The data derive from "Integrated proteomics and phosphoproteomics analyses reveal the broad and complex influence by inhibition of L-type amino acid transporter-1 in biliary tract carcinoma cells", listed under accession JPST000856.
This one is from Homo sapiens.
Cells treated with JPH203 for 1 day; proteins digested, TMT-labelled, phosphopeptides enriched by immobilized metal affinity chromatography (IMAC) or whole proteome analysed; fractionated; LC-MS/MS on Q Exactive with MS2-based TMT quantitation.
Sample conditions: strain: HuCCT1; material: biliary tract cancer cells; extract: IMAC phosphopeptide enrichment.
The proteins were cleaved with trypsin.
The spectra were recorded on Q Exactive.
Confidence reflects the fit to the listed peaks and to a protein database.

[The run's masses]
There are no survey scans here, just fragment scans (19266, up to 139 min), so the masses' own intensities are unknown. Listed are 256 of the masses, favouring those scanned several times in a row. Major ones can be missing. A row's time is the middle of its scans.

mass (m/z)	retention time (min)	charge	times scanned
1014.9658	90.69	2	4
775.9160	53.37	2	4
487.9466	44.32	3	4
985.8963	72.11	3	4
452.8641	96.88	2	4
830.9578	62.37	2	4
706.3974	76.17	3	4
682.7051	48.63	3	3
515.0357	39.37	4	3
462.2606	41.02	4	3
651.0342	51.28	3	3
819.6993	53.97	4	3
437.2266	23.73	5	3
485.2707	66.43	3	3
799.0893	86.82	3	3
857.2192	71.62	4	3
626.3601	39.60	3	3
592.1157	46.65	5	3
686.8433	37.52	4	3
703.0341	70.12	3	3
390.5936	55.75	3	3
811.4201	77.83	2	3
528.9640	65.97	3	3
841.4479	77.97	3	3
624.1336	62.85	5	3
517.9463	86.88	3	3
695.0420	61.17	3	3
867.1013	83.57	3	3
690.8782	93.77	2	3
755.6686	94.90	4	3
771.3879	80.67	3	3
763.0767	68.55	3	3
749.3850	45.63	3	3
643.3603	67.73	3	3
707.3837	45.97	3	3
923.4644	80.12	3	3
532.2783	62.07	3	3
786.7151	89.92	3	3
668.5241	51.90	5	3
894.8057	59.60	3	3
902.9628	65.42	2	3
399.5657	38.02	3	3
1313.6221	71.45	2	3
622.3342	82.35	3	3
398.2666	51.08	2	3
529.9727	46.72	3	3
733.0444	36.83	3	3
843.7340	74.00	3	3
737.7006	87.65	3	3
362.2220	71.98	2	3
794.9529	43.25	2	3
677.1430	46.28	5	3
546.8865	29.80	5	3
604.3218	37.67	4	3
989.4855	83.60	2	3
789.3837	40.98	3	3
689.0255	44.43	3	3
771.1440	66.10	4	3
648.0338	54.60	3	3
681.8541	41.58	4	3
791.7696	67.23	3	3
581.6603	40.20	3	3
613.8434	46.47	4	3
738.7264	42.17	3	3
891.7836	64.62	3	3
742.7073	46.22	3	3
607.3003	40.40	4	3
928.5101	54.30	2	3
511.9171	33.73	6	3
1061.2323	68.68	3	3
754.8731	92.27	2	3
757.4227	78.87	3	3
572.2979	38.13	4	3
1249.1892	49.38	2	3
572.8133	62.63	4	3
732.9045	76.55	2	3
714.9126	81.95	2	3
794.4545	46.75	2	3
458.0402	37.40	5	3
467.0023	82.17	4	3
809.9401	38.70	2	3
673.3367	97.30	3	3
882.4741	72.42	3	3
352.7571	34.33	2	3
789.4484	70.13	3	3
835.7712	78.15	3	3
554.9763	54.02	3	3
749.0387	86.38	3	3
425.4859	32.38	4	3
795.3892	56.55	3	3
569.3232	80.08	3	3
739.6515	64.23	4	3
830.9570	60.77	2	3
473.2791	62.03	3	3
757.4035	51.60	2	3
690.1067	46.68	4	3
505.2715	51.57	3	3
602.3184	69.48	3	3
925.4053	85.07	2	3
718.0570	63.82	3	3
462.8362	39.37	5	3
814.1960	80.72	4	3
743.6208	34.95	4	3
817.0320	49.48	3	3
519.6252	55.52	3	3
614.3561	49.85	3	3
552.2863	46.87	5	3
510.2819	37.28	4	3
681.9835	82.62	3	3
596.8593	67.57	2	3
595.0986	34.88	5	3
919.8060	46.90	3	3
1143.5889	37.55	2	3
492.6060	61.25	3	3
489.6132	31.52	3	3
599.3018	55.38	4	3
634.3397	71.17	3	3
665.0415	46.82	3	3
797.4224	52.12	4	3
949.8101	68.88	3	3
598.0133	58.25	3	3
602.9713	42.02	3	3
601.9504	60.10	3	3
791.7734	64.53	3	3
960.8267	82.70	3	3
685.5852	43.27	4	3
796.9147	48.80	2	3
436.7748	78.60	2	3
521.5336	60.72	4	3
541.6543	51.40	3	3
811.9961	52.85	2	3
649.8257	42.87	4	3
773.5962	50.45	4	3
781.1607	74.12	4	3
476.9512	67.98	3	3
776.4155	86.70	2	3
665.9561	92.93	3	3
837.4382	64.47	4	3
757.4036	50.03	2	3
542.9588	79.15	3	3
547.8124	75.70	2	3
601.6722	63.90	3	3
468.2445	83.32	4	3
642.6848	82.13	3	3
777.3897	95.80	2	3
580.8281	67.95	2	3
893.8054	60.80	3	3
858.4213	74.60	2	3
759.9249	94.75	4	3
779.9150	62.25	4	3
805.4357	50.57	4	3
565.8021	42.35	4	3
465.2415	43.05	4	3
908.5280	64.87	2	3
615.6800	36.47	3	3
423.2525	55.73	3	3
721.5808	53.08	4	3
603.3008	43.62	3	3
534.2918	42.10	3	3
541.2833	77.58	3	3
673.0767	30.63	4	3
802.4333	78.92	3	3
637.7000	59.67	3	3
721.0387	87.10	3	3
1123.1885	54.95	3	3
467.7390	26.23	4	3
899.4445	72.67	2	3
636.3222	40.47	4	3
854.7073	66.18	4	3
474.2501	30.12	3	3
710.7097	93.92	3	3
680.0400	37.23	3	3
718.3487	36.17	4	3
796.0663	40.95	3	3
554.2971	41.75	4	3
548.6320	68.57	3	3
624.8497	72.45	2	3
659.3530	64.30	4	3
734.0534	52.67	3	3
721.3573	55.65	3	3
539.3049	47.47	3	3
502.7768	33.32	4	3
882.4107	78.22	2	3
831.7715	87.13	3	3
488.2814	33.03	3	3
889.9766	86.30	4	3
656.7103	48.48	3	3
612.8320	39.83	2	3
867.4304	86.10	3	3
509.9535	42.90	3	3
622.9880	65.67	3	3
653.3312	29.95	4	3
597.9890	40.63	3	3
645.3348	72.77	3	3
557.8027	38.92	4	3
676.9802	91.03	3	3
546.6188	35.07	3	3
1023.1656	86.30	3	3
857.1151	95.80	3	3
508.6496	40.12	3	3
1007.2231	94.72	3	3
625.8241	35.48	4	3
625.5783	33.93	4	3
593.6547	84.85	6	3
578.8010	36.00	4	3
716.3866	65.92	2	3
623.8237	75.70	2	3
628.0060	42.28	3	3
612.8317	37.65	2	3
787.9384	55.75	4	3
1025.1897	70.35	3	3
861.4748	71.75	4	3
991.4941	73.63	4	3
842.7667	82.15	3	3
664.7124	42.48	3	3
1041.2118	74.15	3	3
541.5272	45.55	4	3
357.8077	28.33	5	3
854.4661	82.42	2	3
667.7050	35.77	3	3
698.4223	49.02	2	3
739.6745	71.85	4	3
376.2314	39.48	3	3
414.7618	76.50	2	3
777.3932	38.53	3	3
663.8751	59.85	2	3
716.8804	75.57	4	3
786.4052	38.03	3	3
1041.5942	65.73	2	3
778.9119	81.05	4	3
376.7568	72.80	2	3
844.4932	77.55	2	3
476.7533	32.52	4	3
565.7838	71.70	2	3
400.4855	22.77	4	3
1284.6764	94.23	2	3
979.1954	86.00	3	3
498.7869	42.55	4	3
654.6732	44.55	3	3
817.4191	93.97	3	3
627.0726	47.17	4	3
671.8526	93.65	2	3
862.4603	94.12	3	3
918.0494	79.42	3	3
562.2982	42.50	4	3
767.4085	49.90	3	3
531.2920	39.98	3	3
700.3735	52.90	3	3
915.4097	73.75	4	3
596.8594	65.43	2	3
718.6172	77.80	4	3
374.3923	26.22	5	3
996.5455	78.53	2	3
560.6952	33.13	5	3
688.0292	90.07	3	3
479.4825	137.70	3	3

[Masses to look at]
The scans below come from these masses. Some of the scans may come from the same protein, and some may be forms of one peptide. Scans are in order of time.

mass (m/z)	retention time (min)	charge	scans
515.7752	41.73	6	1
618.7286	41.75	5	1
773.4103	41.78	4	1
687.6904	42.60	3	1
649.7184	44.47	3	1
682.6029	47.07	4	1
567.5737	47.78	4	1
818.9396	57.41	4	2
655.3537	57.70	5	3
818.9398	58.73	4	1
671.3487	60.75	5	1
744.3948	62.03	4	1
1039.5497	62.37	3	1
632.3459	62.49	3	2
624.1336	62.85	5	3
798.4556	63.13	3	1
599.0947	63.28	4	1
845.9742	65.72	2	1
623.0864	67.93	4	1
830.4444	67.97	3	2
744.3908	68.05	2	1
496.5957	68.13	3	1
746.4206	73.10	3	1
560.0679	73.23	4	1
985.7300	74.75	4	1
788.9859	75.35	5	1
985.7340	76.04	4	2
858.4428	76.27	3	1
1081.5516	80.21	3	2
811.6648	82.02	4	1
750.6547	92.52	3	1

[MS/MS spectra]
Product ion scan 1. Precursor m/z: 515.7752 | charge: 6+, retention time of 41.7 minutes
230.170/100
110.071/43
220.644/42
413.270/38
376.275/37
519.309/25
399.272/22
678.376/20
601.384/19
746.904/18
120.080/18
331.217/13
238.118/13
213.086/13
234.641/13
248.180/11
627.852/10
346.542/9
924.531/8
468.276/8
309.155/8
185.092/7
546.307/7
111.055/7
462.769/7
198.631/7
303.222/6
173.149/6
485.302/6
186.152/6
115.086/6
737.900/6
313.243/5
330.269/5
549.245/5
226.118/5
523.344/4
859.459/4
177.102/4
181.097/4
Marked peaks: y1 (376.275) | y3 (601.384) | y6 (924.531) | y6^2+ (462.769) | y9^2+ (627.852) | y10^2+ (678.376) | y11^2+ (746.904) | y13^2+ (859.459) | b1 (331.217) | b2 (468.276) | b2^2+ (234.641) | b3^2+ (413.270) | b5^2+ (519.309) | b5^3+ (346.542) | y11-18^2+ (737.900) | a1 (303.222) | internal-PD-28 (185.092) | internal-PD (213.086) | internal-PQ (226.118) | H immonium (110.071) | intact tag (230.170)
Plausible peptides:
1. [TMT6plex]-THK[TMT6plex]PDPGT[Phospho]PQHTSSRPPEPQK[TMT6plex] (99%)
Source protein: Tight junction protein 2 (TJP2, Q9UDY2)

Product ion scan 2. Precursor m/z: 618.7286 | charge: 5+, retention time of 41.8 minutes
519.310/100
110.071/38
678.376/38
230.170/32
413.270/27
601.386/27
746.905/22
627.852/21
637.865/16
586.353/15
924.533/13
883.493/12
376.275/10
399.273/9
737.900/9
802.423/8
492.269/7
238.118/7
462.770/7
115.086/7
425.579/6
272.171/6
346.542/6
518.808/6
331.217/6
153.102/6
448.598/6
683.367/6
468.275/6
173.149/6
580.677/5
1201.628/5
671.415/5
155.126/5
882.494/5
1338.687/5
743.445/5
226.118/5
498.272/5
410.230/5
Same neutral mass as scan 1, in a different charge state and at about the same time. Recurring here: scan 1's b5^3+, y1, y3, y6, y6^2+, y9^2+, y10^2+ and y11^2+.
Marked peaks: y1 (376.275) | y3 (601.386) | y6 (924.533) | y6^2+ (462.770) | y9^2+ (627.852) | y10^2+ (678.376) | y11^2+ (746.905) | y11^3+ (498.272) | b1 (331.217) | b2 (468.275) | b3^2+ (413.270) | b5^2+ (519.310) | b5^3+ (346.542) | y11-18^2+ (737.900) | y12-17^2+ (802.423) | b8-98^2+ (637.865) | internal-PQ (226.118) | H immonium (110.071) | intact tag (230.170)
Plausible peptides:
1. [TMT6plex]-THK[TMT6plex]PDPGT[Phospho]PQHTSSRPPEPQK[TMT6plex] (98%)
Source protein: Tight junction protein 2 (TJP2, Q9UDY2)

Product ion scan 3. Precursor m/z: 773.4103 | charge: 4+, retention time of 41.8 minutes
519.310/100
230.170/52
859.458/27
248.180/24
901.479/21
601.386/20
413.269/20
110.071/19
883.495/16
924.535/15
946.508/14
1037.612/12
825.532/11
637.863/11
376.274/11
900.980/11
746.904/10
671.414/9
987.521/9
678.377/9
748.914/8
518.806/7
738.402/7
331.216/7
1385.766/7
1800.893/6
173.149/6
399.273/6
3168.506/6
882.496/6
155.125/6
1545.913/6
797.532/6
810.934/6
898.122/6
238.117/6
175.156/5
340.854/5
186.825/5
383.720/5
Marked peaks: y1 (376.274) | y3 (601.386) | y6 (924.535) | y10^2+ (678.377) | y11^2+ (746.904) | y12^2+ (810.934) | y13^2+ (859.458) | b1 (331.216) | b3 (825.532) | b3^2+ (413.269) | b5 (1037.612) | b5^2+ (519.310) | y14-98^2+ (900.980) | b8-98^2+ (637.863) | a3 (797.532) | H immonium (110.071) | intact tag (230.170) | y14-98^2+ isotope (901.479)
Plausible peptides:
1. [TMT6plex]-THK[TMT6plex]PDPGT[Phospho]PQHTSSRPPEPQK[TMT6plex] with an M+1 precursor (99%)
Source protein: Tight junction protein 2 (TJP2, Q9UDY2)

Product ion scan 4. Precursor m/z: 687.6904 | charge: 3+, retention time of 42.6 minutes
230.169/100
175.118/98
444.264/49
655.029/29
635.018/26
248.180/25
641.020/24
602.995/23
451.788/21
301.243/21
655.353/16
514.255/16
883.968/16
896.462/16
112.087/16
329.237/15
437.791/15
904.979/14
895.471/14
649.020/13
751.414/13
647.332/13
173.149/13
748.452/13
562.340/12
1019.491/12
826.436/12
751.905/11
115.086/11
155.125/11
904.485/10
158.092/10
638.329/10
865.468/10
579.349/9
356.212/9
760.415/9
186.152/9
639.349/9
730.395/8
Marked peaks: y1 (175.118) | b1 (329.237) | b2 (444.264) | b4^2+ (451.788) | b7^2+ (579.349) | y1-17 (158.092) | y12-98^2+ (760.415) | b11-98^2+ (751.414) | a1 (301.243) | parent-98^3+ (655.029) | R-17 immonium (112.087) | intact tag (230.169)
Plausible peptides:
1. [TMT6plex]-VDTK[TMT6plex]PSATSSS[Phospho]MRR (30%)
2. [TMT6plex]-VDTK[TMT6plex]PSATSS[Phospho]SMRR (20%)
3. [TMT6plex]-VDTK[TMT6plex]PSATS[Phospho]SSMRR (20%)
4. [TMT6plex]-VDTK[TMT6plex]PSAT[Phospho]SSSMRR (10%)
5. other (20%)
Source protein: Solute carrier family 45 member 4 (SLC45A4, Q5BKX6)

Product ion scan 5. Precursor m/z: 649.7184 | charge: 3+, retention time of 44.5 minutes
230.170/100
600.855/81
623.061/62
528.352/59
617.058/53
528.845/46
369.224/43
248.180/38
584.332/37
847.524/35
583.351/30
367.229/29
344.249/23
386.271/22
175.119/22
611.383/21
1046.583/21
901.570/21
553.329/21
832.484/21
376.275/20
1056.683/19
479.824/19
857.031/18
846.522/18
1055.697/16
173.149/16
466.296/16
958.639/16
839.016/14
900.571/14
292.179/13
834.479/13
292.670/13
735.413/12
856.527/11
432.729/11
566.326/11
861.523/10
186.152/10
Marked peaks: y1 (376.275) | y4 (958.639) | y4^2+ (479.824) | y5 (1055.697) | y5^2+ (528.352) | b1 (386.271) | b3-98 (583.351) | b3-98^2+ (292.179) | intact tag (230.170)
Plausible peptides:
1. [TMT6plex]-RQS[Phospho]PLPPQK[TMT6plex]K[TMT6plex] with an M+1 precursor (80%)
2. [TMT6plex]-RQ[Deamidated]S[Phospho]PLPPQK[TMT6plex]K[TMT6plex] (15%)
Source protein: Protein SET (SET, Q01105)

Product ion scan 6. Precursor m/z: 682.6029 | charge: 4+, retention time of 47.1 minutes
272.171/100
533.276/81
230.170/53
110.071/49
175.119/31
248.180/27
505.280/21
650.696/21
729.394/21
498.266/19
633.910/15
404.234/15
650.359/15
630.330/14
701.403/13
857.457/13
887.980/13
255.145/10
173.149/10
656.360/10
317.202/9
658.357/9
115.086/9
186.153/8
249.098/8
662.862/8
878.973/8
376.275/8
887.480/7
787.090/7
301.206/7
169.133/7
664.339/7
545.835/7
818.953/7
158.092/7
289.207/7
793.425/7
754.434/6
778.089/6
Marked peaks: y1 (175.119) | y2 (272.171) | y4 (498.266) | b1 (317.202) | b2 (404.234) | b3 (533.276) | b4 (630.330) | b5 (729.394) | b6 (857.457) | y1-17 (158.092) | y2-17 (255.145) | y6-98 (664.339) | a1 (289.207) | a3 (505.280) | a5 (701.403) | H immonium (110.071) | intact tag (230.170)
Plausible peptides:
1. [TMT6plex]-SSEPVQHEESIRK[TMT6plex]PS[Phospho]PEPR (95%)
Source protein: Tight junction protein 2 (TJP2, Q9UDY2)

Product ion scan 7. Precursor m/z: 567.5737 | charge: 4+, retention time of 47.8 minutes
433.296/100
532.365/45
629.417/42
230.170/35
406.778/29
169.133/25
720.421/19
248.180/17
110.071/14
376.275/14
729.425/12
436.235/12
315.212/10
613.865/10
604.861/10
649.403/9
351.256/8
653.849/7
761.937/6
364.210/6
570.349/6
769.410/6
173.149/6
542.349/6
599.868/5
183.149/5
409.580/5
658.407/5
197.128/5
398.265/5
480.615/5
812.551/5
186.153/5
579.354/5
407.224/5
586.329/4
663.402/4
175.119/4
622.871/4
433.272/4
Marked peaks: y1 (376.275) | y2 (433.296) | y3 (532.365) | y4 (629.417) | y4^2+ (315.212) | b9^2+ (769.410) | b3-98 (812.551) | b3-98^2+ (406.778) | b6-98^2+ (570.349) | b7-98^2+ (613.865) | b7-18^2+ (653.849) | b8-98^2+ (663.402) | b9-98^2+ (720.421) | internal-PV-28 (169.133) | internal-PV (197.128) | intact tag (230.170)
Plausible peptides:
1. [TMT6plex]-K[TMT6plex]RS[Phospho]PTESVNTPVGK[TMT6plex] (98%)
Source protein: MAP kinase-activating death domain protein (MADD, Q8WXG6)

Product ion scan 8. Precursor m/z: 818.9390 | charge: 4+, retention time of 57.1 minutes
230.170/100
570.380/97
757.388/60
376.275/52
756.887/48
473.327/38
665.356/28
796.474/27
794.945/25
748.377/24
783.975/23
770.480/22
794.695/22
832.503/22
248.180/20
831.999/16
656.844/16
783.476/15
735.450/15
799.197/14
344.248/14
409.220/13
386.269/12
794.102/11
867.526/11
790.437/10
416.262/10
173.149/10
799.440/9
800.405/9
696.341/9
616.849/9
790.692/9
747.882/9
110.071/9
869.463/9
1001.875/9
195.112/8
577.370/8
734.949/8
Marked peaks: y1 (376.275) | y2 (473.327) | y3 (570.380) | y5 (796.474) | y6^2+ (577.370) | y9^2+ (734.949) | y10^2+ (783.476) | y11^2+ (831.999) | b1 (386.269) | b6^2+ (409.220) | b10^2+ (665.356) | b6-17 (800.405) | b10-17^2+ (656.844) | b12-98^2+ (756.887) | internal-PP (195.112) | internal-PPPAFK[TMT6plex] (867.526) | intact tag (230.170) | b12-98^2+ isotope (757.388) | y10^2+ isotope (783.975) | y11^2+ isotope (832.503)
Plausible peptides:
1. [TMT6plex]-RAASSDQLRDNS[Phospho]PPPAFK[TMT6plex]PEPPK[TMT6plex] (99%)
Source protein: Tight junction protein 2 (TJP2, Q9UDY2)

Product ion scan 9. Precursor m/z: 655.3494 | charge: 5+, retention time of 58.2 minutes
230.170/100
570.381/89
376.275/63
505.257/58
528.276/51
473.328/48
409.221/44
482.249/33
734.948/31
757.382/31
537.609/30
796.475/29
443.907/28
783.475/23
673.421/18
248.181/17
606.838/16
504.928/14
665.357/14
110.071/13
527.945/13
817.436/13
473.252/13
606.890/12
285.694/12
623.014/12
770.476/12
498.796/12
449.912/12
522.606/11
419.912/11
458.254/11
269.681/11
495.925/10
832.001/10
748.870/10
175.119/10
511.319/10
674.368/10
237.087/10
The same neutral mass as scan 8, in a different charge state. Shared peaks include that scan's b10^2+, y1, y2, y3, y5, y9^2+, y10^2+ and y11^2+.
Marked peaks: y1 (376.275) | y2 (473.328) | y3 (570.381) | y3^2+ (285.694) | y5 (796.475) | y9^2+ (734.948) | y10^2+ (783.475) | y11^2+ (832.001) | b6 (817.436) | b6^2+ (409.221) | b7^2+ (473.252) | b10^2+ (665.357) | b10^3+ (443.907) | b3-17 (511.319) | internal-PAFK[TMT6plex] (673.421) | internal-PPAFK[TMT6plex] (770.476) | intact tag (230.170)
Plausible peptides:
1. [TMT6plex]-RAASSDQLRDNS[Phospho]PPPAFK[TMT6plex]PEPPK[TMT6plex] (90%)
Source protein: Tight junction protein 2 (TJP2, Q9UDY2)

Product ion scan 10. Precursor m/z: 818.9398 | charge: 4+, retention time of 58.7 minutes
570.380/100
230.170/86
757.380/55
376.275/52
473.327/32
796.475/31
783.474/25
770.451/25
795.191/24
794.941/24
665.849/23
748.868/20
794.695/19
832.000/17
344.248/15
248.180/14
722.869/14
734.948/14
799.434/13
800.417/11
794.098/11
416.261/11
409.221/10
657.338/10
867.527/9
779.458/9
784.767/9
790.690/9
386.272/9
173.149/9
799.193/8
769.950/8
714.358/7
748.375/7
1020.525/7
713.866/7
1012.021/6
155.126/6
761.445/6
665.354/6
The same precursor as scan 8, but 2 min later. Recurring here: that scan's b10^2+, y1, y2, y3, y5, y9^2+, y10^2+ and y11^2+.
Marked peaks: y1 (376.275) | y2 (473.327) | y3 (570.380) | y5 (796.475) | y9^2+ (734.948) | y10^2+ (783.474) | y11^2+ (832.000) | b1 (386.272) | b6^2+ (409.221) | b10^2+ (665.354) | b11-17^2+ (713.866) | internal-PPPAFK[TMT6plex] (867.527) | intact tag (230.170)
Plausible peptides:
1. [TMT6plex]-RAASSDQLRDNS[Phospho]PPPAFK[TMT6plex]PEPPK[TMT6plex] (90%)
Source protein: Tight junction protein 2 (TJP2, Q9UDY2)

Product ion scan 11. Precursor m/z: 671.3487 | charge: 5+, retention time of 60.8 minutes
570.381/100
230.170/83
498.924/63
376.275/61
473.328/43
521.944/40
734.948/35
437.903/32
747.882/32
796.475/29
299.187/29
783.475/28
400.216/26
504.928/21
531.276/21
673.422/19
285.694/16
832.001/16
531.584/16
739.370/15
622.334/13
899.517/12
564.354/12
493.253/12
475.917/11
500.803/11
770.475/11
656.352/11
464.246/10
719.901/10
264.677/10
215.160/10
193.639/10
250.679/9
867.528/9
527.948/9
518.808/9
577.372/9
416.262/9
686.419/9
Against scan 10, this peptide measures about 79.98 Da heavier. Shared peaks include scan 10's y1, y2, y3, y5, y9^2+, y10^2+ and y11^2+.
Marked peaks: y1 (376.275) | y2 (473.328) | y3 (570.381) | y3^2+ (285.694) | y5 (796.475) | y6^2+ (577.372) | y8^2+ (686.419) | y9^2+ (734.948) | y10^2+ (783.475) | y11^2+ (832.001) | b1^2+ (193.639) | b3^2+ (264.677) | b4-98^2+ (299.187) | b6-98^2+ (400.216) | b7-98^2+ (464.246) | b10-98^2+ (656.352) | internal-PAFK[TMT6plex] (673.422) | internal-PPAFK[TMT6plex] (770.475) | internal-PPPAFK[TMT6plex] (867.528) | internal-PAFK[TMT6plex]PE (899.517) | intact tag (230.170)
Plausible peptides:
1. [TMT6plex]-RAAS[Phospho]SDQLRDNS[Phospho]PPPAFK[TMT6plex]PEPPK[TMT6plex] (85%)
2. [TMT6plex]-RAASS[Phospho]DQLRDNS[Phospho]PPPAFK[TMT6plex]PEPPK[TMT6plex] (15%)
Source protein: Tight junction protein 2 (TJP2, Q9UDY2)

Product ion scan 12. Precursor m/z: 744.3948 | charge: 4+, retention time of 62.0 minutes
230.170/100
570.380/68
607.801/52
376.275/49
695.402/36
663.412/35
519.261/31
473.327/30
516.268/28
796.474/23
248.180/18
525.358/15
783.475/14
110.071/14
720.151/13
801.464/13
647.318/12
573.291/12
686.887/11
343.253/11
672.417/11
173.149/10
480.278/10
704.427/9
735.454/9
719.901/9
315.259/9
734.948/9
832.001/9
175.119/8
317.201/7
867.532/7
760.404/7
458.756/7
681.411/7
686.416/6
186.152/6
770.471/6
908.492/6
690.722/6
Compared with scan 9, the neutral mass is about 298.16 Da lighter. The peaks in common include scan 9's y1, y2, y3, y5, y9^2+, y10^2+ and y11^2+. Moved by the same mass, divided by the ion's charge: scan 9's b10^2+ to 516.268 (b7^2+ here).
Marked peaks: y1 (376.275) | y2 (473.327) | y3 (570.380) | y5 (796.474) | y8^2+ (686.416) | y9^2+ (734.948) | y10^2+ (783.475) | y11^2+ (832.001) | b1 (317.201) | b3 (519.261) | b4 (647.318) | b5 (760.404) | b6^2+ (458.756) | b7^2+ (516.268) | b8^2+ (573.291) | y4-18 (681.411) | b9-98^2+ (607.801) | parent-98^4+ (719.901) | internal-PPAFK[TMT6plex] (770.471) | internal-PPPAFK[TMT6plex] (867.532) | intact tag (230.170) | parent-98^4+ isotope (720.151) | y9^2+ isotope (735.454)
Plausible peptides:
1. [TMT6plex]-SSDQLRDNS[Phospho]PPPAFK[TMT6plex]PEPPK[TMT6plex] (99%)
Source protein: Tight junction protein 2 (TJP2, Q9UDY2)

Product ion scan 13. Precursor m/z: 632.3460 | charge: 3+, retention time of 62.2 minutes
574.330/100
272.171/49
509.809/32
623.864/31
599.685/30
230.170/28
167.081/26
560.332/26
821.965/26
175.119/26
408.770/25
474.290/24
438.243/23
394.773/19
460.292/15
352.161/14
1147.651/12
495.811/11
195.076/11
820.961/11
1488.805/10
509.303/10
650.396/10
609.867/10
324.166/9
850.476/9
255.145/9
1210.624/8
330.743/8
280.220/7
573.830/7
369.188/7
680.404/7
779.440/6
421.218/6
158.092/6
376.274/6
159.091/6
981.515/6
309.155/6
Marked peaks: y1 (175.119) | y2 (272.171) | b3^2+ (408.770) | b4^2+ (474.290) | b5^2+ (509.809) | b6 (1147.651) | b6^2+ (574.330) | b7^2+ (623.864) | b8^2+ (680.404) | y1-17 (158.092) | y2-17 (255.145) | y4-98 (438.243) | y6-98 (650.396) | y7-98 (779.440) | y8-98 (850.476) | y9-98 (981.515) | y11-98 (1210.624) | parent-98^3+ (599.685) | intact tag (230.170)
Plausible peptides:
1. [TMT6plex]-K[TMT6plex]TQMAEVLPS[Phospho]PR (99%)
Source protein: DNA topoisomerase 2-alpha (TOP2A, P11388)

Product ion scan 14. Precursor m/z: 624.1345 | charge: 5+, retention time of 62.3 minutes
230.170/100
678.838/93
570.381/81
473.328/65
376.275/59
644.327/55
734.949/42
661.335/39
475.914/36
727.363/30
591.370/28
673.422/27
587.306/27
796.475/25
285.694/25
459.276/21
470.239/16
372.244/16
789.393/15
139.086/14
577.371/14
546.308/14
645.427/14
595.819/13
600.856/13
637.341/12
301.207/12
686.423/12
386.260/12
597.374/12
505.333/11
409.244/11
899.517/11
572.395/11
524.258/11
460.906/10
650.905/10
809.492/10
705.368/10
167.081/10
Against scan 12, the neutral mass is about 142.09 Da heavier. The peaks in common include scan 12's y1, y2, y3, y5, y8^2+ and y9^2+. Moved by the same mass, divided by the ion's charge: scan 12's b1 to 459.276 (b3 here), b3 to 661.335 (b5 here), b4 to 789.393 (b6 here), b7^2+ to 587.306 (b9^2+ here), b8^2+ to 644.327 (b10^2+ here).
Marked peaks: y1 (376.275) | y2 (473.328) | y3 (570.381) | y3^2+ (285.694) | y5 (796.475) | y6^2+ (577.371) | y7^2+ (650.905) | y8^2+ (686.423) | y9^2+ (734.949) | b1 (301.207) | b2 (372.244) | b3 (459.276) | b4 (546.308) | b5 (661.335) | b6 (789.393) | b9^2+ (587.306) | b10^2+ (644.327) | b11-98^2+ (678.838) | b12-98^2+ (727.363) | internal-FK[TMT6plex] (505.333) | internal-PAFK[TMT6plex] (673.422) | internal-PAFK[TMT6plex]PE (899.517) | intact tag (230.170)
Plausible peptides:
1. [TMT6plex]-AASSDQLRDNS[Phospho]PPPAFK[TMT6plex]PEPPK[TMT6plex] (99%)
Source protein: Tight junction protein 2 (TJP2, Q9UDY2)

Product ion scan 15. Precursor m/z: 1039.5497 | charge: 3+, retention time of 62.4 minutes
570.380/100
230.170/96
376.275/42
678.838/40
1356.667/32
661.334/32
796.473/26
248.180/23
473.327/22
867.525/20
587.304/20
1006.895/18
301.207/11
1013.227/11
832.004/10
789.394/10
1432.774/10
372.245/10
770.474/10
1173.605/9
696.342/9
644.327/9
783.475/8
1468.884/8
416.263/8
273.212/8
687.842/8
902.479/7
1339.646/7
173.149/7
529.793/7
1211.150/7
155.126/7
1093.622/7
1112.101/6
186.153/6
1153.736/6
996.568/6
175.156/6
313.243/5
Same neutral mass as scan 14, at another charge and at about the same time. The peaks in common include that scan's b5, b6, b9^2+, b10^2+, y1, y2, y3 and y5.
Marked peaks: y1 (376.275) | y2 (473.327) | y3 (570.380) | y5 (796.473) | y6 (1153.736) | y9 (1468.884) | y10^2+ (783.475) | y11^2+ (832.004) | b1 (301.207) | b2 (372.245) | b5 (661.334) | b6 (789.394) | b7 (902.479) | b8^2+ (529.793) | b9 (1173.605) | b9^2+ (587.304) | b10^2+ (644.327) | b11-98 (1356.667) | b11-98^2+ (678.838) | b17-98^2+ (1112.101) | a1 (273.212) | parent-98^3+ (1006.895) | internal-PPAFK[TMT6plex] (770.474) | internal-PPPAFK[TMT6plex] (867.525) | intact tag (230.170)
Plausible peptides:
1. [TMT6plex]-AASSDQLRDNS[Phospho]PPPAFK[TMT6plex]PEPPK[TMT6plex] (99%)
Source protein: Tight junction protein 2 (TJP2, Q9UDY2)

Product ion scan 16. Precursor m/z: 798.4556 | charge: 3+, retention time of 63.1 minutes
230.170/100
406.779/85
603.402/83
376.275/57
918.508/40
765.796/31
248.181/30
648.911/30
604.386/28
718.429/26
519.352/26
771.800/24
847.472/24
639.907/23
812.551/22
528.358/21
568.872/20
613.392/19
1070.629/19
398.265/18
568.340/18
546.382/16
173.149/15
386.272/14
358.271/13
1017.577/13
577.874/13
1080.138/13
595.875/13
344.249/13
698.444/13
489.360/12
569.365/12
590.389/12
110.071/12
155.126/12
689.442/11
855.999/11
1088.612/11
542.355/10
Marked peaks: y1 (376.275) | y2 (489.360) | y3 (546.382) | y4 (603.402) | y5 (718.429) | y6 (847.472) | y7 (918.508) | y8 (1017.577) | y9 (1088.612) | b1 (386.272) | b3-98 (812.551) | b3-98^2+ (406.779) | b7-98^2+ (568.872) | b8-98^2+ (604.386) | b9-98^2+ (639.907) | b10-98^2+ (689.442) | parent-98^3+ (765.796) | intact tag (230.170)
Plausible peptides:
1. [TMT6plex]-RK[TMT6plex]S[Phospho]PGVAAAVAEDGGLK[TMT6plex] (99%)
Source protein: DCN1-like protein 5 (DCUN1D5, Q9BTE7)

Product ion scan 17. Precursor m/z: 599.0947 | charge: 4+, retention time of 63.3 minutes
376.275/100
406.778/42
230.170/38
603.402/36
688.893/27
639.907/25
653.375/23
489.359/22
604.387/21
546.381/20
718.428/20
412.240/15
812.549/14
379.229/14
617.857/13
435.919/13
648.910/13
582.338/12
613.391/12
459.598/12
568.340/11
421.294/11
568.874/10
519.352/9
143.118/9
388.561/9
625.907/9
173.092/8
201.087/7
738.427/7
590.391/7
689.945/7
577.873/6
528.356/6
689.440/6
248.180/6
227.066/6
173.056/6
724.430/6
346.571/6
The same neutral mass as scan 16, in a different charge state and at about the same time. The peaks in common include scan 16's y1, y2, y3, y4 and y5.
Marked peaks: y1 (376.275) | y2 (489.359) | y3 (546.381) | y4 (603.402) | y5 (718.428) | b6^2+ (582.338) | b6^3+ (388.561) | b7^2+ (617.857) | b7^3+ (412.240) | b8^2+ (653.375) | b8^3+ (435.919) | b9^2+ (688.893) | b9^3+ (459.598) | b10^2+ (738.427) | b3-98 (812.549) | b3-98^2+ (406.778) | b8-98^2+ (604.387) | b9-98^2+ (639.907) | b10-98^2+ (689.440) | internal-DG (173.056) | internal-AE-28 (173.092) | internal-AE (201.087) | intact tag (230.170) | b10-98^2+ isotope (689.945)
Plausible peptides:
1. [TMT6plex]-RK[TMT6plex]S[Phospho]PGVAAAVAEDGGLK[TMT6plex] (99%)
Source protein: DCN1-like protein 5 (DCUN1D5, Q9BTE7)

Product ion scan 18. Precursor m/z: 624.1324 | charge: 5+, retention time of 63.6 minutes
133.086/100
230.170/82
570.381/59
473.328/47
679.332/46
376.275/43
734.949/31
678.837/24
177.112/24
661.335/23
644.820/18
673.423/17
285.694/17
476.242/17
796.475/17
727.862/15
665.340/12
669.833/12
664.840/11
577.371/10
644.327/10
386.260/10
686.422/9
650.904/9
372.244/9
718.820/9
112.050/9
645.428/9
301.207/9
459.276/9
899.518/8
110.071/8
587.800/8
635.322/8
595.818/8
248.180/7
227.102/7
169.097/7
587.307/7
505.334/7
The same neutral mass as scan 15, at another charge. The peaks in common include scan 15's b2, b5, b9^2+, b10^2+, y1, y2, y3 and y5.
Marked peaks: y1 (376.275) | y2 (473.328) | y3 (570.381) | y3^2+ (285.694) | y5 (796.475) | y6^2+ (577.371) | y7^2+ (650.904) | y8^2+ (686.422) | y9^2+ (734.949) | b1 (301.207) | b2 (372.244) | b3 (459.276) | b5 (661.335) | b9^2+ (587.307) | b10^2+ (644.327) | b10-18^2+ (635.322) | b11-98^2+ (678.837) | b11-18^2+ (718.820) | internal-PA (169.097) | internal-PE (227.102) | internal-FK[TMT6plex] (505.334) | internal-PAFK[TMT6plex] (673.423) | internal-PAFK[TMT6plex]PE (899.518) | intact tag (230.170)
Plausible peptides:
1. [TMT6plex]-AASSDQLRDNS[Phospho]PPPAFK[TMT6plex]PEPPK[TMT6plex] (99%)
Source protein: Tight junction protein 2 (TJP2, Q9UDY2)

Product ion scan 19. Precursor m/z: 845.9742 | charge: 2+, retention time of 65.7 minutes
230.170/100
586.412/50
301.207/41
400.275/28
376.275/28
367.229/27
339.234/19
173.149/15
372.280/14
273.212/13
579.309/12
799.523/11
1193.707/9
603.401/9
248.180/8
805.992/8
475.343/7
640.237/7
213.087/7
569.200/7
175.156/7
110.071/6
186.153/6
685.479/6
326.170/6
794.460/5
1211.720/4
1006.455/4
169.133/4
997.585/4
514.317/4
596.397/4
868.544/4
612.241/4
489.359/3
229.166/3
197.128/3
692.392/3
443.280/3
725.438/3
Marked peaks: y1 (376.275) | y2 (489.359) | y3 (586.412) | y4 (685.479) | b1 (367.229) | b3 (579.309) | b4 (692.392) | b6 (1006.455) | a1 (339.234) | internal-PDI (326.170) | internal-PDIY[Phospho] (569.200) | internal-PDIY[Phospho]A (640.237) | H immonium (110.071) | intact tag (230.170)
Plausible peptides:
1. [TMT6plex]-HPDIY[Phospho]AVPIK[TMT6plex] (99%)
Source protein: Tight junction protein 2 (TJP2, Q9UDY2)

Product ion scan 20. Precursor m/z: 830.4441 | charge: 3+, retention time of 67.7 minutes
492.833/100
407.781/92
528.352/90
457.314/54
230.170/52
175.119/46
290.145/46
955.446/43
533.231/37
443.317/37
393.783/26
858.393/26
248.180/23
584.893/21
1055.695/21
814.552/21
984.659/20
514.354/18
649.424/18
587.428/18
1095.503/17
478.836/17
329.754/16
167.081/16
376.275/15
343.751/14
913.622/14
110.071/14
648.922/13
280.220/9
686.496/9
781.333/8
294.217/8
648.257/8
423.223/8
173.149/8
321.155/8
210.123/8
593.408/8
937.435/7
Marked peaks: y1 (175.119) | y2 (290.145) | y4 (533.231) | y5 (648.257) | y7 (858.393) | y8 (955.446) | b1 (587.428) | b1^2+ (294.217) | b2 (686.496) | b2^2+ (343.751) | b3 (814.552) | b3^2+ (407.781) | b4 (913.622) | b4^2+ (457.314) | b5 (984.659) | b5^2+ (492.833) | b6 (1055.695) | b6^2+ (528.352) | b7^2+ (584.893) | b8^2+ (648.922) | y8-18 (937.435) | y10-98 (1095.503) | internal-PPLD (423.223) | intact tag (230.170) | b8^2+ isotope (649.424)
Plausible peptides:
1. [TMT6plex]-K[TMT6plex]VQVAALQAS[Phospho]PPLDQDDR (99%)
Source protein: Tight junction protein 2 (TJP2, Q9UDY2)

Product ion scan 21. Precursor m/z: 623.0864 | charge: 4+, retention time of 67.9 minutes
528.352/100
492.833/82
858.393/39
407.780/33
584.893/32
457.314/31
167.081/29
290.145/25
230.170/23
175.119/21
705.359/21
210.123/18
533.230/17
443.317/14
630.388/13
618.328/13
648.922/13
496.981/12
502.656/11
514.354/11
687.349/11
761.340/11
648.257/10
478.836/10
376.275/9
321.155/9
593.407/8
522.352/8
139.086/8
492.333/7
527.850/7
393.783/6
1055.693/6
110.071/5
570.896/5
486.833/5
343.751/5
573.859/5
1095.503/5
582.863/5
Same neutral mass as scan 20, at another charge and at about the same time. The peaks in common include scan 20's b6^2+, b7^2+, b8^2+, y1, y2, y4, y5 and y7.
Marked peaks: y1 (175.119) | y2 (290.145) | y4 (533.230) | y5 (648.257) | y6 (761.340) | y7 (858.393) | b2^2+ (343.751) | b3^2+ (407.780) | b4^2+ (457.314) | b5^2+ (492.833) | b6 (1055.693) | b6^2+ (528.352) | b7^2+ (584.893) | b8^2+ (648.922) | y10-98 (1095.503) | intact tag (230.170)
Plausible peptides:
1. [TMT6plex]-K[TMT6plex]VQVAALQAS[Phospho]PPLDQDDR (99%)
Source protein: Tight junction protein 2 (TJP2, Q9UDY2)

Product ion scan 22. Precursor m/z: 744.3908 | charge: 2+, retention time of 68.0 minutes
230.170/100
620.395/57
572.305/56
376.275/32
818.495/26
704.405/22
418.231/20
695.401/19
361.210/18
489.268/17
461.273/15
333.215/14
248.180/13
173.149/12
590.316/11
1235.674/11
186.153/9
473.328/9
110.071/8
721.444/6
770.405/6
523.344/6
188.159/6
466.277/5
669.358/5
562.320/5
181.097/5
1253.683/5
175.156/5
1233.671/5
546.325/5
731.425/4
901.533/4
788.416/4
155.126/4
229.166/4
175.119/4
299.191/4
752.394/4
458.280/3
Marked peaks: y1 (376.275) | y2 (523.344) | y3 (620.395) | y4 (721.444) | y5 (818.495) | b1 (361.210) | b2 (418.231) | b3 (489.268) | y6-98 (901.533) | b4-98 (572.305) | b5-98 (669.358) | b6-98 (770.405) | a1 (333.215) | a3 (461.273) | parent-98^2+ (695.401) | intact tag (230.170)
Plausible peptides:
1. [TMT6plex]-MGAT[Phospho]PTPFK[TMT6plex] (99%)
Source protein: Tight junction protein 2 (TJP2, Q9UDY2)

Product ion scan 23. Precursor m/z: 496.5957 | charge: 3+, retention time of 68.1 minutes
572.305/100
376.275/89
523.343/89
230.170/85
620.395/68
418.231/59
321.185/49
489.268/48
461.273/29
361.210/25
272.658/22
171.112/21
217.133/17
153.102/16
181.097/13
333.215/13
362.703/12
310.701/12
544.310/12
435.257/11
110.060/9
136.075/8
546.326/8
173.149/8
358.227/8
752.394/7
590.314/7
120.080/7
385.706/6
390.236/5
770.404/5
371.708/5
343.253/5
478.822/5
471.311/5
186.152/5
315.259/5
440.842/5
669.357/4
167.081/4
Same neutral mass as scan 22, in a different charge state and at about the same time. A modification may sit on another residue here, which would move the fragments between the two sites. Shared peaks include that scan's b1, b2, b3, y1, y2 and y3.
Marked peaks: y1 (376.275) | y2 (523.343) | y3 (620.395) | y3^2+ (310.701) | b1 (361.210) | b2 (418.231) | b3 (489.268) | b4 (590.314) | b4-18 (572.305) | b5-18 (669.357) | b6-98 (770.404) | a1 (333.215) | a2 (390.236) | a3 (461.273) | F immonium (120.080) | intact tag (230.170)
Plausible peptides:
1. [TMT6plex]-MGATPT[Phospho]PFK[TMT6plex] (55%)
2. [TMT6plex]-MGAT[Phospho]PTPFK[TMT6plex] (45%)
Source protein: Tight junction protein 2 (TJP2, Q9UDY2)

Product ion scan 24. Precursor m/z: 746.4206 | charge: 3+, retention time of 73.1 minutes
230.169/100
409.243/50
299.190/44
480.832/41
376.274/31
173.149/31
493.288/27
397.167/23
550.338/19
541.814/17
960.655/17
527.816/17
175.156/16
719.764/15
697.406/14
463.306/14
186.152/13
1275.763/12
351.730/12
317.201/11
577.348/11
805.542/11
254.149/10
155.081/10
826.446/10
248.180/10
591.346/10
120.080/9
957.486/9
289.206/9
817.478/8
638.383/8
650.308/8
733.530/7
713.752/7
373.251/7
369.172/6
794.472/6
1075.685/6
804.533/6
Marked peaks: y1 (376.274) | y2 (733.530) | y5 (960.655) | y5^2+ (480.832) | y6 (1075.685) | y8 (1275.763) | y8^2+ (638.383) | y12^2+ (794.472) | b1 (397.167) | b4 (650.308) | a1 (369.172) | internal-PGV (254.149) | intact tag (230.169)
Plausible peptides:
1. [TMT6plex]-S[Phospho]PGVAAAVAEDGGLK[TMT6plex]K[TMT6plex] (90%)
Source protein: DCN1-like protein 5 (DCUN1D5, Q9BTE7)

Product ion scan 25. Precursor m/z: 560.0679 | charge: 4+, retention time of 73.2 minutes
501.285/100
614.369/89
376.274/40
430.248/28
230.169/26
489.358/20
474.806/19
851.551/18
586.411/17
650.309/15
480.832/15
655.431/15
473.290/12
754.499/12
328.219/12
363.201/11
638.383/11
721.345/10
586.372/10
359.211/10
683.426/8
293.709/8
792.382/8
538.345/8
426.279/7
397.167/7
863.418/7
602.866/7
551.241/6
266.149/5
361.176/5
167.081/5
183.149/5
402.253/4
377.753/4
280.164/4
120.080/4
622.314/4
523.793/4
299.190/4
The same neutral mass as scan 24, at another charge and at about the same time. Recurring here: that scan's b1, b4, y1, y5^2+ and y8^2+.
Marked peaks: y1 (376.274) | y5^2+ (480.832) | y6^2+ (538.345) | y7^2+ (602.866) | y8^2+ (638.383) | y15^3+ (614.369) | b1 (397.167) | b3 (551.241) | b4 (650.309) | b5 (721.345) | b6 (792.382) | b7 (863.418) | a4 (622.314) | intact tag (230.169)
Plausible peptides:
1. [TMT6plex]-S[Phospho]PGVAAAVAEDGGLK[TMT6plex]K[TMT6plex] (98%)
Source protein: DCN1-like protein 5 (DCUN1D5, Q9BTE7)

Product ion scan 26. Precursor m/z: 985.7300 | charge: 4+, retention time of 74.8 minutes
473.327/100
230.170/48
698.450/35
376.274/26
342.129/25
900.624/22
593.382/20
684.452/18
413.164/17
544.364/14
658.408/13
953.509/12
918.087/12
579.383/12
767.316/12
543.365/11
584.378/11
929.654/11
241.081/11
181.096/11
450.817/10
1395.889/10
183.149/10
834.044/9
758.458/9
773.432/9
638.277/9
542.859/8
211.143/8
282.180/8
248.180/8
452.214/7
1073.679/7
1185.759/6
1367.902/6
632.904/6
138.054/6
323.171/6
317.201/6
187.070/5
Marked peaks: y1 (376.274) | y2 (473.327) | y3 (544.364) | y4 (658.408) | y5 (773.432) | b1 (317.201) | b3 (543.365) | b4 (900.624) | b4^2+ (450.817) | b6^2+ (542.859) | b7 (1185.759) | b7^2+ (593.382) | b9 (1395.889) | b9^2+ (698.450) | b7-18^2+ (584.378) | b8-18^2+ (632.904) | a9 (1367.902) | internal-PI-28 (183.149) | internal-EG (187.070) | internal-PI (211.143) | internal-PPQ (323.171) | internal-PPQE (452.214) | internal-PPQEGE (638.277) | intact tag (230.170)
Plausible peptides:
1. [TMT6plex]-SILK[TMT6plex]PSTPIPPQEGEEVGES[Phospho]S[Phospho]EEQDNAPK[TMT6plex] (90%)
Source protein: Tight junction protein 2 (TJP2, Q9UDY2)

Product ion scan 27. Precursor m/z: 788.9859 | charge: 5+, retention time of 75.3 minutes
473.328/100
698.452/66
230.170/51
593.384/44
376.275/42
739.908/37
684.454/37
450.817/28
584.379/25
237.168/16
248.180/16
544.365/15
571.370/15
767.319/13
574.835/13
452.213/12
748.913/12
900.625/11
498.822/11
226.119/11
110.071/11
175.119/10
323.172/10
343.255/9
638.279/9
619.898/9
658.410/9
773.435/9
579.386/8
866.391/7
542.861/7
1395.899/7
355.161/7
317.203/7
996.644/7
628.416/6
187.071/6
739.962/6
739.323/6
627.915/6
Marked peaks: y1 (376.275) | y2 (473.328) | y2^2+ (237.168) | y3 (544.365) | y4 (658.410) | y5 (773.435) | b1 (317.203) | b4 (900.625) | b4^2+ (450.817) | b6^2+ (542.861) | b7^2+ (593.384) | b9 (1395.899) | b9^2+ (698.452) | b7-18^2+ (584.379) | internal-EG (187.071) | internal-PQ (226.119) | internal-PPQ (323.172) | internal-PQE (355.161) | internal-PPQE (452.213) | internal-PPQEGE (638.279) | intact tag (230.170)
Plausible peptides:
1. [TMT6plex]-SILK[TMT6plex]PSTPIPPQEGEEVGES[Phospho]S[Phospho]EEQDNAPK[TMT6plex] with an M+1 precursor (75%)
2. [TMT6plex]-SILK[TMT6plex]PSTPIPPQ[Deamidated]EGEEVGES[Phospho]S[Phospho]EEQDNAPK[TMT6plex] (5%)
3. other (20%)
Source protein: Tight junction protein 2 (TJP2, Q9UDY2), if the peptide is right

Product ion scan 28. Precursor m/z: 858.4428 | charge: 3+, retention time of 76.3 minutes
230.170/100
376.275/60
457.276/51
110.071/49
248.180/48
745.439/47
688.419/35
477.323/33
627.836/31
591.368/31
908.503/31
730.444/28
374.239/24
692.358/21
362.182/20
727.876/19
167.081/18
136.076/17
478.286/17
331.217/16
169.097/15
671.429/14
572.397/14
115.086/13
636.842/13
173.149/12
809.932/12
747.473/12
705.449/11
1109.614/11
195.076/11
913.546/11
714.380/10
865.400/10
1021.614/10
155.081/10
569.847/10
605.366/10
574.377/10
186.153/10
Marked peaks: y1 (376.275) | y2 (477.323) | y4 (688.419) | y5 (745.439) | y6 (908.503) | y13^2+ (865.400) | b1 (331.217) | b2 (478.286) | b3 (591.368) | b4 (747.473) | b4^2+ (374.239) | b4-17 (730.444) | b6-98 (913.546) | b6-98^2+ (457.276) | b9-98^2+ (627.836) | b10-98^2+ (692.358) | b11-98^2+ (727.876) | internal-GP (155.081) | Y immonium (136.076) | intact tag (230.170)
Plausible peptides:
1. [TMT6plex]-TFLRPS[Phospho]PEDEAIYGPNTK[TMT6plex] (99%)
Source protein: Tight junction protein 2 (TJP2, Q9UDY2)

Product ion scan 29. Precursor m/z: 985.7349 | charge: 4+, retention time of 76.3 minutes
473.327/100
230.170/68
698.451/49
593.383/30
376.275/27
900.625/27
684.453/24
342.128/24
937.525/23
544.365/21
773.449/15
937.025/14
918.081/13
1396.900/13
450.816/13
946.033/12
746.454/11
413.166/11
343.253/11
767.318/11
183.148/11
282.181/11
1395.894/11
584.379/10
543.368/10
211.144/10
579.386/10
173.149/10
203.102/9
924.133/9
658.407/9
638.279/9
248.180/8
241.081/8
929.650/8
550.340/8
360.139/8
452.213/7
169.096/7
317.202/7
The same precursor as scan 26, but 2 min later. The peaks in common include that scan's b4^2+, b7^2+, b9, b9^2+, y1, y2, y3 and y4.
Marked peaks: y1 (376.275) | y2 (473.327) | y3 (544.365) | y4 (658.407) | b1 (317.202) | b3 (543.368) | b4 (900.625) | b4^2+ (450.816) | b7^2+ (593.383) | b9 (1395.894) | b9^2+ (698.451) | b7-18^2+ (584.379) | internal-AP (169.096) | internal-PI-28 (183.148) | internal-PI (211.144) | internal-PPQE (452.213) | internal-PPQEGE (638.279) | intact tag (230.170) | b9 isotope (1396.900)
Plausible peptides:
1. [TMT6plex]-SILK[TMT6plex]PSTPIPPQEGEEVGES[Phospho]S[Phospho]EEQDNAPK[TMT6plex] (85%)
2. other (15%)
Source protein: Tight junction protein 2 (TJP2, Q9UDY2)

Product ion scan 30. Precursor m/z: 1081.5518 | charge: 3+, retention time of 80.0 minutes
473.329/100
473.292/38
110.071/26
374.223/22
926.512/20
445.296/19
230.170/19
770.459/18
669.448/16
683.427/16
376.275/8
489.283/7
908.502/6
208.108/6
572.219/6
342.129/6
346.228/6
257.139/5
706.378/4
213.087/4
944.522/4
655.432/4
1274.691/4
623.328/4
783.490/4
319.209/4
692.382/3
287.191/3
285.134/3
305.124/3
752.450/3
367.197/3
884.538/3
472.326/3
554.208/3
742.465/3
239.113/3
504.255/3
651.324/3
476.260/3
Marked peaks: y1 (376.275) | y2 (473.329) | y4 (669.448) | y5 (783.490) | y6 (884.538) | b1 (287.191) | b2 (374.223) | b3 (473.292) | b5 (683.427) | b6 (770.459) | b8 (944.522) | b6-18 (752.450) | b8-18 (926.512) | a2 (346.228) | a3 (445.296) | a5 (655.432) | a6 (742.465) | internal-PD (213.087) | internal-TH (239.113) | internal-HF-28 (257.139) | internal-HF (285.134) | internal-PDE (342.129) | internal-PPAT (367.197) | internal-PPATH (504.255) | internal-PPATHF (651.324) | H immonium (110.071) | intact tag (230.170)
Plausible peptides:
1. [TMT6plex]-GSVPLSSSPPATHFPDET[Phospho]EITNPVPK[TMT6plex] (55%)
2. [TMT6plex]-GSVPLSSSPPAT[Phospho]HFPDETEITNPVPK[TMT6plex] (25%)
3. [TMT6plex]-GSVPLSSS[Phospho]PPATHFPDETEITNPVPK[TMT6plex] (5%)
4. other (15%)
Source protein: DNA topoisomerase 2-alpha (TOP2A, P11388)

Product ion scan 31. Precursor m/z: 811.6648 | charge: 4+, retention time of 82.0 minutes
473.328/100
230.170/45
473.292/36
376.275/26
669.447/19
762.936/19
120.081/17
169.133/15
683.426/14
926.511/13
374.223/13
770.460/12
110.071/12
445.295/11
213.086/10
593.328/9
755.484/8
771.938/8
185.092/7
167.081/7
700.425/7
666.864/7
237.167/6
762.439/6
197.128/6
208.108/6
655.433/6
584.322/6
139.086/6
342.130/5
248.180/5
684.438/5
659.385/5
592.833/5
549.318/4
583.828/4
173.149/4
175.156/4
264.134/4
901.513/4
Marked peaks: y1 (376.275) | y2 (473.328) | y2^2+ (237.167) | y4 (669.447) | b2 (374.223) | b3 (473.292) | b5 (683.426) | b6 (770.460) | b8-98 (926.511) | a3 (445.295) | a5 (655.433) | internal-VP-28 (169.133) | internal-PD-28 (185.092) | internal-VP (197.128) | internal-PD (213.086) | internal-PDE (342.130) | H immonium (110.071) | F immonium (120.081) | intact tag (230.170)
Plausible peptides:
1. [TMT6plex]-GSVPLSSS[Phospho]PPATHFPDETEITNPVPK[TMT6plex] with an M+1 precursor (60%)
2. [TMT6plex]-GSVPLSS[Phospho]SPPATHFPDETEITNPVPK[TMT6plex] with an M+1 precursor (15%)
3. [TMT6plex]-GSVPLSSSPPATHFPDETEIT[Phospho]NPVPK[TMT6plex] with an M+1 precursor (5%)
4. other (20%)
Source protein: DNA topoisomerase 2-alpha (TOP2A, P11388), if the peptide is right

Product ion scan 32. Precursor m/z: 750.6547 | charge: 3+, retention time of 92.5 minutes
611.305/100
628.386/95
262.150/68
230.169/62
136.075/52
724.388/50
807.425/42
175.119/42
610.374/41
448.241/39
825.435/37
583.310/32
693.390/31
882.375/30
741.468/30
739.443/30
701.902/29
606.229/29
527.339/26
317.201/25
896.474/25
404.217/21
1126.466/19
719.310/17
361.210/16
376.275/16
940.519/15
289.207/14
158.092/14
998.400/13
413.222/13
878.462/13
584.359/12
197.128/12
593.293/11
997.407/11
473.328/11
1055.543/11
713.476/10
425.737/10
Marked peaks: y1 (175.119) | y2 (262.150) | b1 (361.210) | b2 (448.241) | b3 (611.305) | b4 (724.388) | b5 (825.435) | b6 (896.474) | y1-17 (158.092) | y5-98 (606.229) | y6-98 (719.310) | y7-98 (882.375) | y8-98 (997.407) | b3-18 (593.293) | b5-18 (807.425) | b6-18 (878.462) | a3 (583.310) | Y immonium (136.075) | intact tag (230.169)
Plausible peptides:
1. [TMT6plex]-MSYLTAMGADYLS[Phospho]C[Carbamidomethyl]DSR (99%)
Source protein: Tight junction protein 2 (TJP2, Q9UDY2)

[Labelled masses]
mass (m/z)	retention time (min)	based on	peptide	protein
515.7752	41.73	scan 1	[TMT6plex]-THK[TMT6plex]PDPGT[Phospho]PQHTSSRPPEPQK[TMT6plex]	TJP2
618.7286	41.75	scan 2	[TMT6plex]-THK[TMT6plex]PDPGT[Phospho]PQHTSSRPPEPQK[TMT6plex]	TJP2
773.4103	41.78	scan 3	[TMT6plex]-THK[TMT6plex]PDPGT[Phospho]PQHTSSRPPEPQK[TMT6plex] with an M+1 precursor	TJP2
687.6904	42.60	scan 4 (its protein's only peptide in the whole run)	[TMT6plex]-VDTK[TMT6plex]PSATSSS[Phospho]MRR (site uncertain)	SLC45A4 (rests on one peptide)
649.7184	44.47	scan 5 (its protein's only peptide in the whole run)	[TMT6plex]-RQS[Phospho]PLPPQK[TMT6plex]K[TMT6plex] with an M+1 precursor (uncertain)	SET (rests on one peptide)
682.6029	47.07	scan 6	[TMT6plex]-SSEPVQHEESIRK[TMT6plex]PS[Phospho]PEPR	TJP2
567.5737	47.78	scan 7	[TMT6plex]-K[TMT6plex]RS[Phospho]PTESVNTPVGK[TMT6plex]	MADD
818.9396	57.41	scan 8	[TMT6plex]-RAASSDQLRDNS[Phospho]PPPAFK[TMT6plex]PEPPK[TMT6plex]	TJP2
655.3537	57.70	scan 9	[TMT6plex]-RAASSDQLRDNS[Phospho]PPPAFK[TMT6plex]PEPPK[TMT6plex]	TJP2
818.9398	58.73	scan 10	[TMT6plex]-RAASSDQLRDNS[Phospho]PPPAFK[TMT6plex]PEPPK[TMT6plex]	TJP2
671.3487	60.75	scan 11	[TMT6plex]-RAAS[Phospho]SDQLRDNS[Phospho]PPPAFK[TMT6plex]PEPPK[TMT6plex] (site uncertain)	TJP2
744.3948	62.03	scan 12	[TMT6plex]-SSDQLRDNS[Phospho]PPPAFK[TMT6plex]PEPPK[TMT6plex]	TJP2
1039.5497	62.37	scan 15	[TMT6plex]-AASSDQLRDNS[Phospho]PPPAFK[TMT6plex]PEPPK[TMT6plex]	TJP2
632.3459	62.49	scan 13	[TMT6plex]-K[TMT6plex]TQMAEVLPS[Phospho]PR	TOP2A
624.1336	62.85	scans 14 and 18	[TMT6plex]-AASSDQLRDNS[Phospho]PPPAFK[TMT6plex]PEPPK[TMT6plex]	TJP2
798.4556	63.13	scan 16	[TMT6plex]-RK[TMT6plex]S[Phospho]PGVAAAVAEDGGLK[TMT6plex]	DCUN1D5
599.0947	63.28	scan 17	[TMT6plex]-RK[TMT6plex]S[Phospho]PGVAAAVAEDGGLK[TMT6plex]	DCUN1D5
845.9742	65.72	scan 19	[TMT6plex]-HPDIY[Phospho]AVPIK[TMT6plex]	TJP2
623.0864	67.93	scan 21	[TMT6plex]-K[TMT6plex]VQVAALQAS[Phospho]PPLDQDDR	TJP2
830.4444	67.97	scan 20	[TMT6plex]-K[TMT6plex]VQVAALQAS[Phospho]PPLDQDDR	TJP2
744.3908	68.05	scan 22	[TMT6plex]-MGAT[Phospho]PTPFK[TMT6plex]	TJP2
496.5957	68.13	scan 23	[TMT6plex]-MGATPT[Phospho]PFK[TMT6plex] (site uncertain)	TJP2
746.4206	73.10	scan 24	[TMT6plex]-S[Phospho]PGVAAAVAEDGGLK[TMT6plex]K[TMT6plex]	DCUN1D5
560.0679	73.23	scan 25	[TMT6plex]-S[Phospho]PGVAAAVAEDGGLK[TMT6plex]K[TMT6plex]	DCUN1D5
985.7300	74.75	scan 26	[TMT6plex]-SILK[TMT6plex]PSTPIPPQEGEEVGES[Phospho]S[Phospho]EEQDNAPK[TMT6plex]	TJP2
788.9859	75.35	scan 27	[TMT6plex]-SILK[TMT6plex]PSTPIPPQEGEEVGES[Phospho]S[Phospho]EEQDNAPK[TMT6plex] with an M+1 precursor (uncertain)	TJP2, if the peptide is right
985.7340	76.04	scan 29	[TMT6plex]-SILK[TMT6plex]PSTPIPPQEGEEVGES[Phospho]S[Phospho]EEQDNAPK[TMT6plex]	TJP2
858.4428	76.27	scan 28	[TMT6plex]-TFLRPS[Phospho]PEDEAIYGPNTK[TMT6plex]	TJP2
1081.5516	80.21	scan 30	[TMT6plex]-GSVPLSSSPPATHFPDET[Phospho]EITNPVPK[TMT6plex] (site uncertain)	TOP2A
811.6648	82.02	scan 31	[TMT6plex]-GSVPLSSS[Phospho]PPATHFPDETEITNPVPK[TMT6plex] with an M+1 precursor (uncertain)	TOP2A, if the peptide is right
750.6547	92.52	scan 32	[TMT6plex]-MSYLTAMGADYLS[Phospho]C[Carbamidomethyl]DSR	TJP2

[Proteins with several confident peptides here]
- Scans 1, 2, 3, 6, 8, 9, 10, 11, 12, 14, 15, 18, 19, 20, 21, 22, 23, 26, 28, 29 and 32: 11 peptides of Tight junction protein 2 (TJP2, Q9UDY2). These scans cover residues 121-138, 452-460, 494-511, 901-917, 952-970, 975-997, 1048-1076 and 1114-1144 of its 1190 residues. Scan 27 may belong here too.
- Scans 13 and 30: 2 peptides of DNA topoisomerase 2-alpha (TOP2A, P11388). These scans cover residues 1204-1215 and 1386-1411 of its 1531 residues. Scan 31 may belong here too.
- Scans 16, 17, 24 and 25: 2 peptides of DCN1-like protein 5 (DCUN1D5, Q9BTE7). These scans cover residues 7-24 of its 237 residues.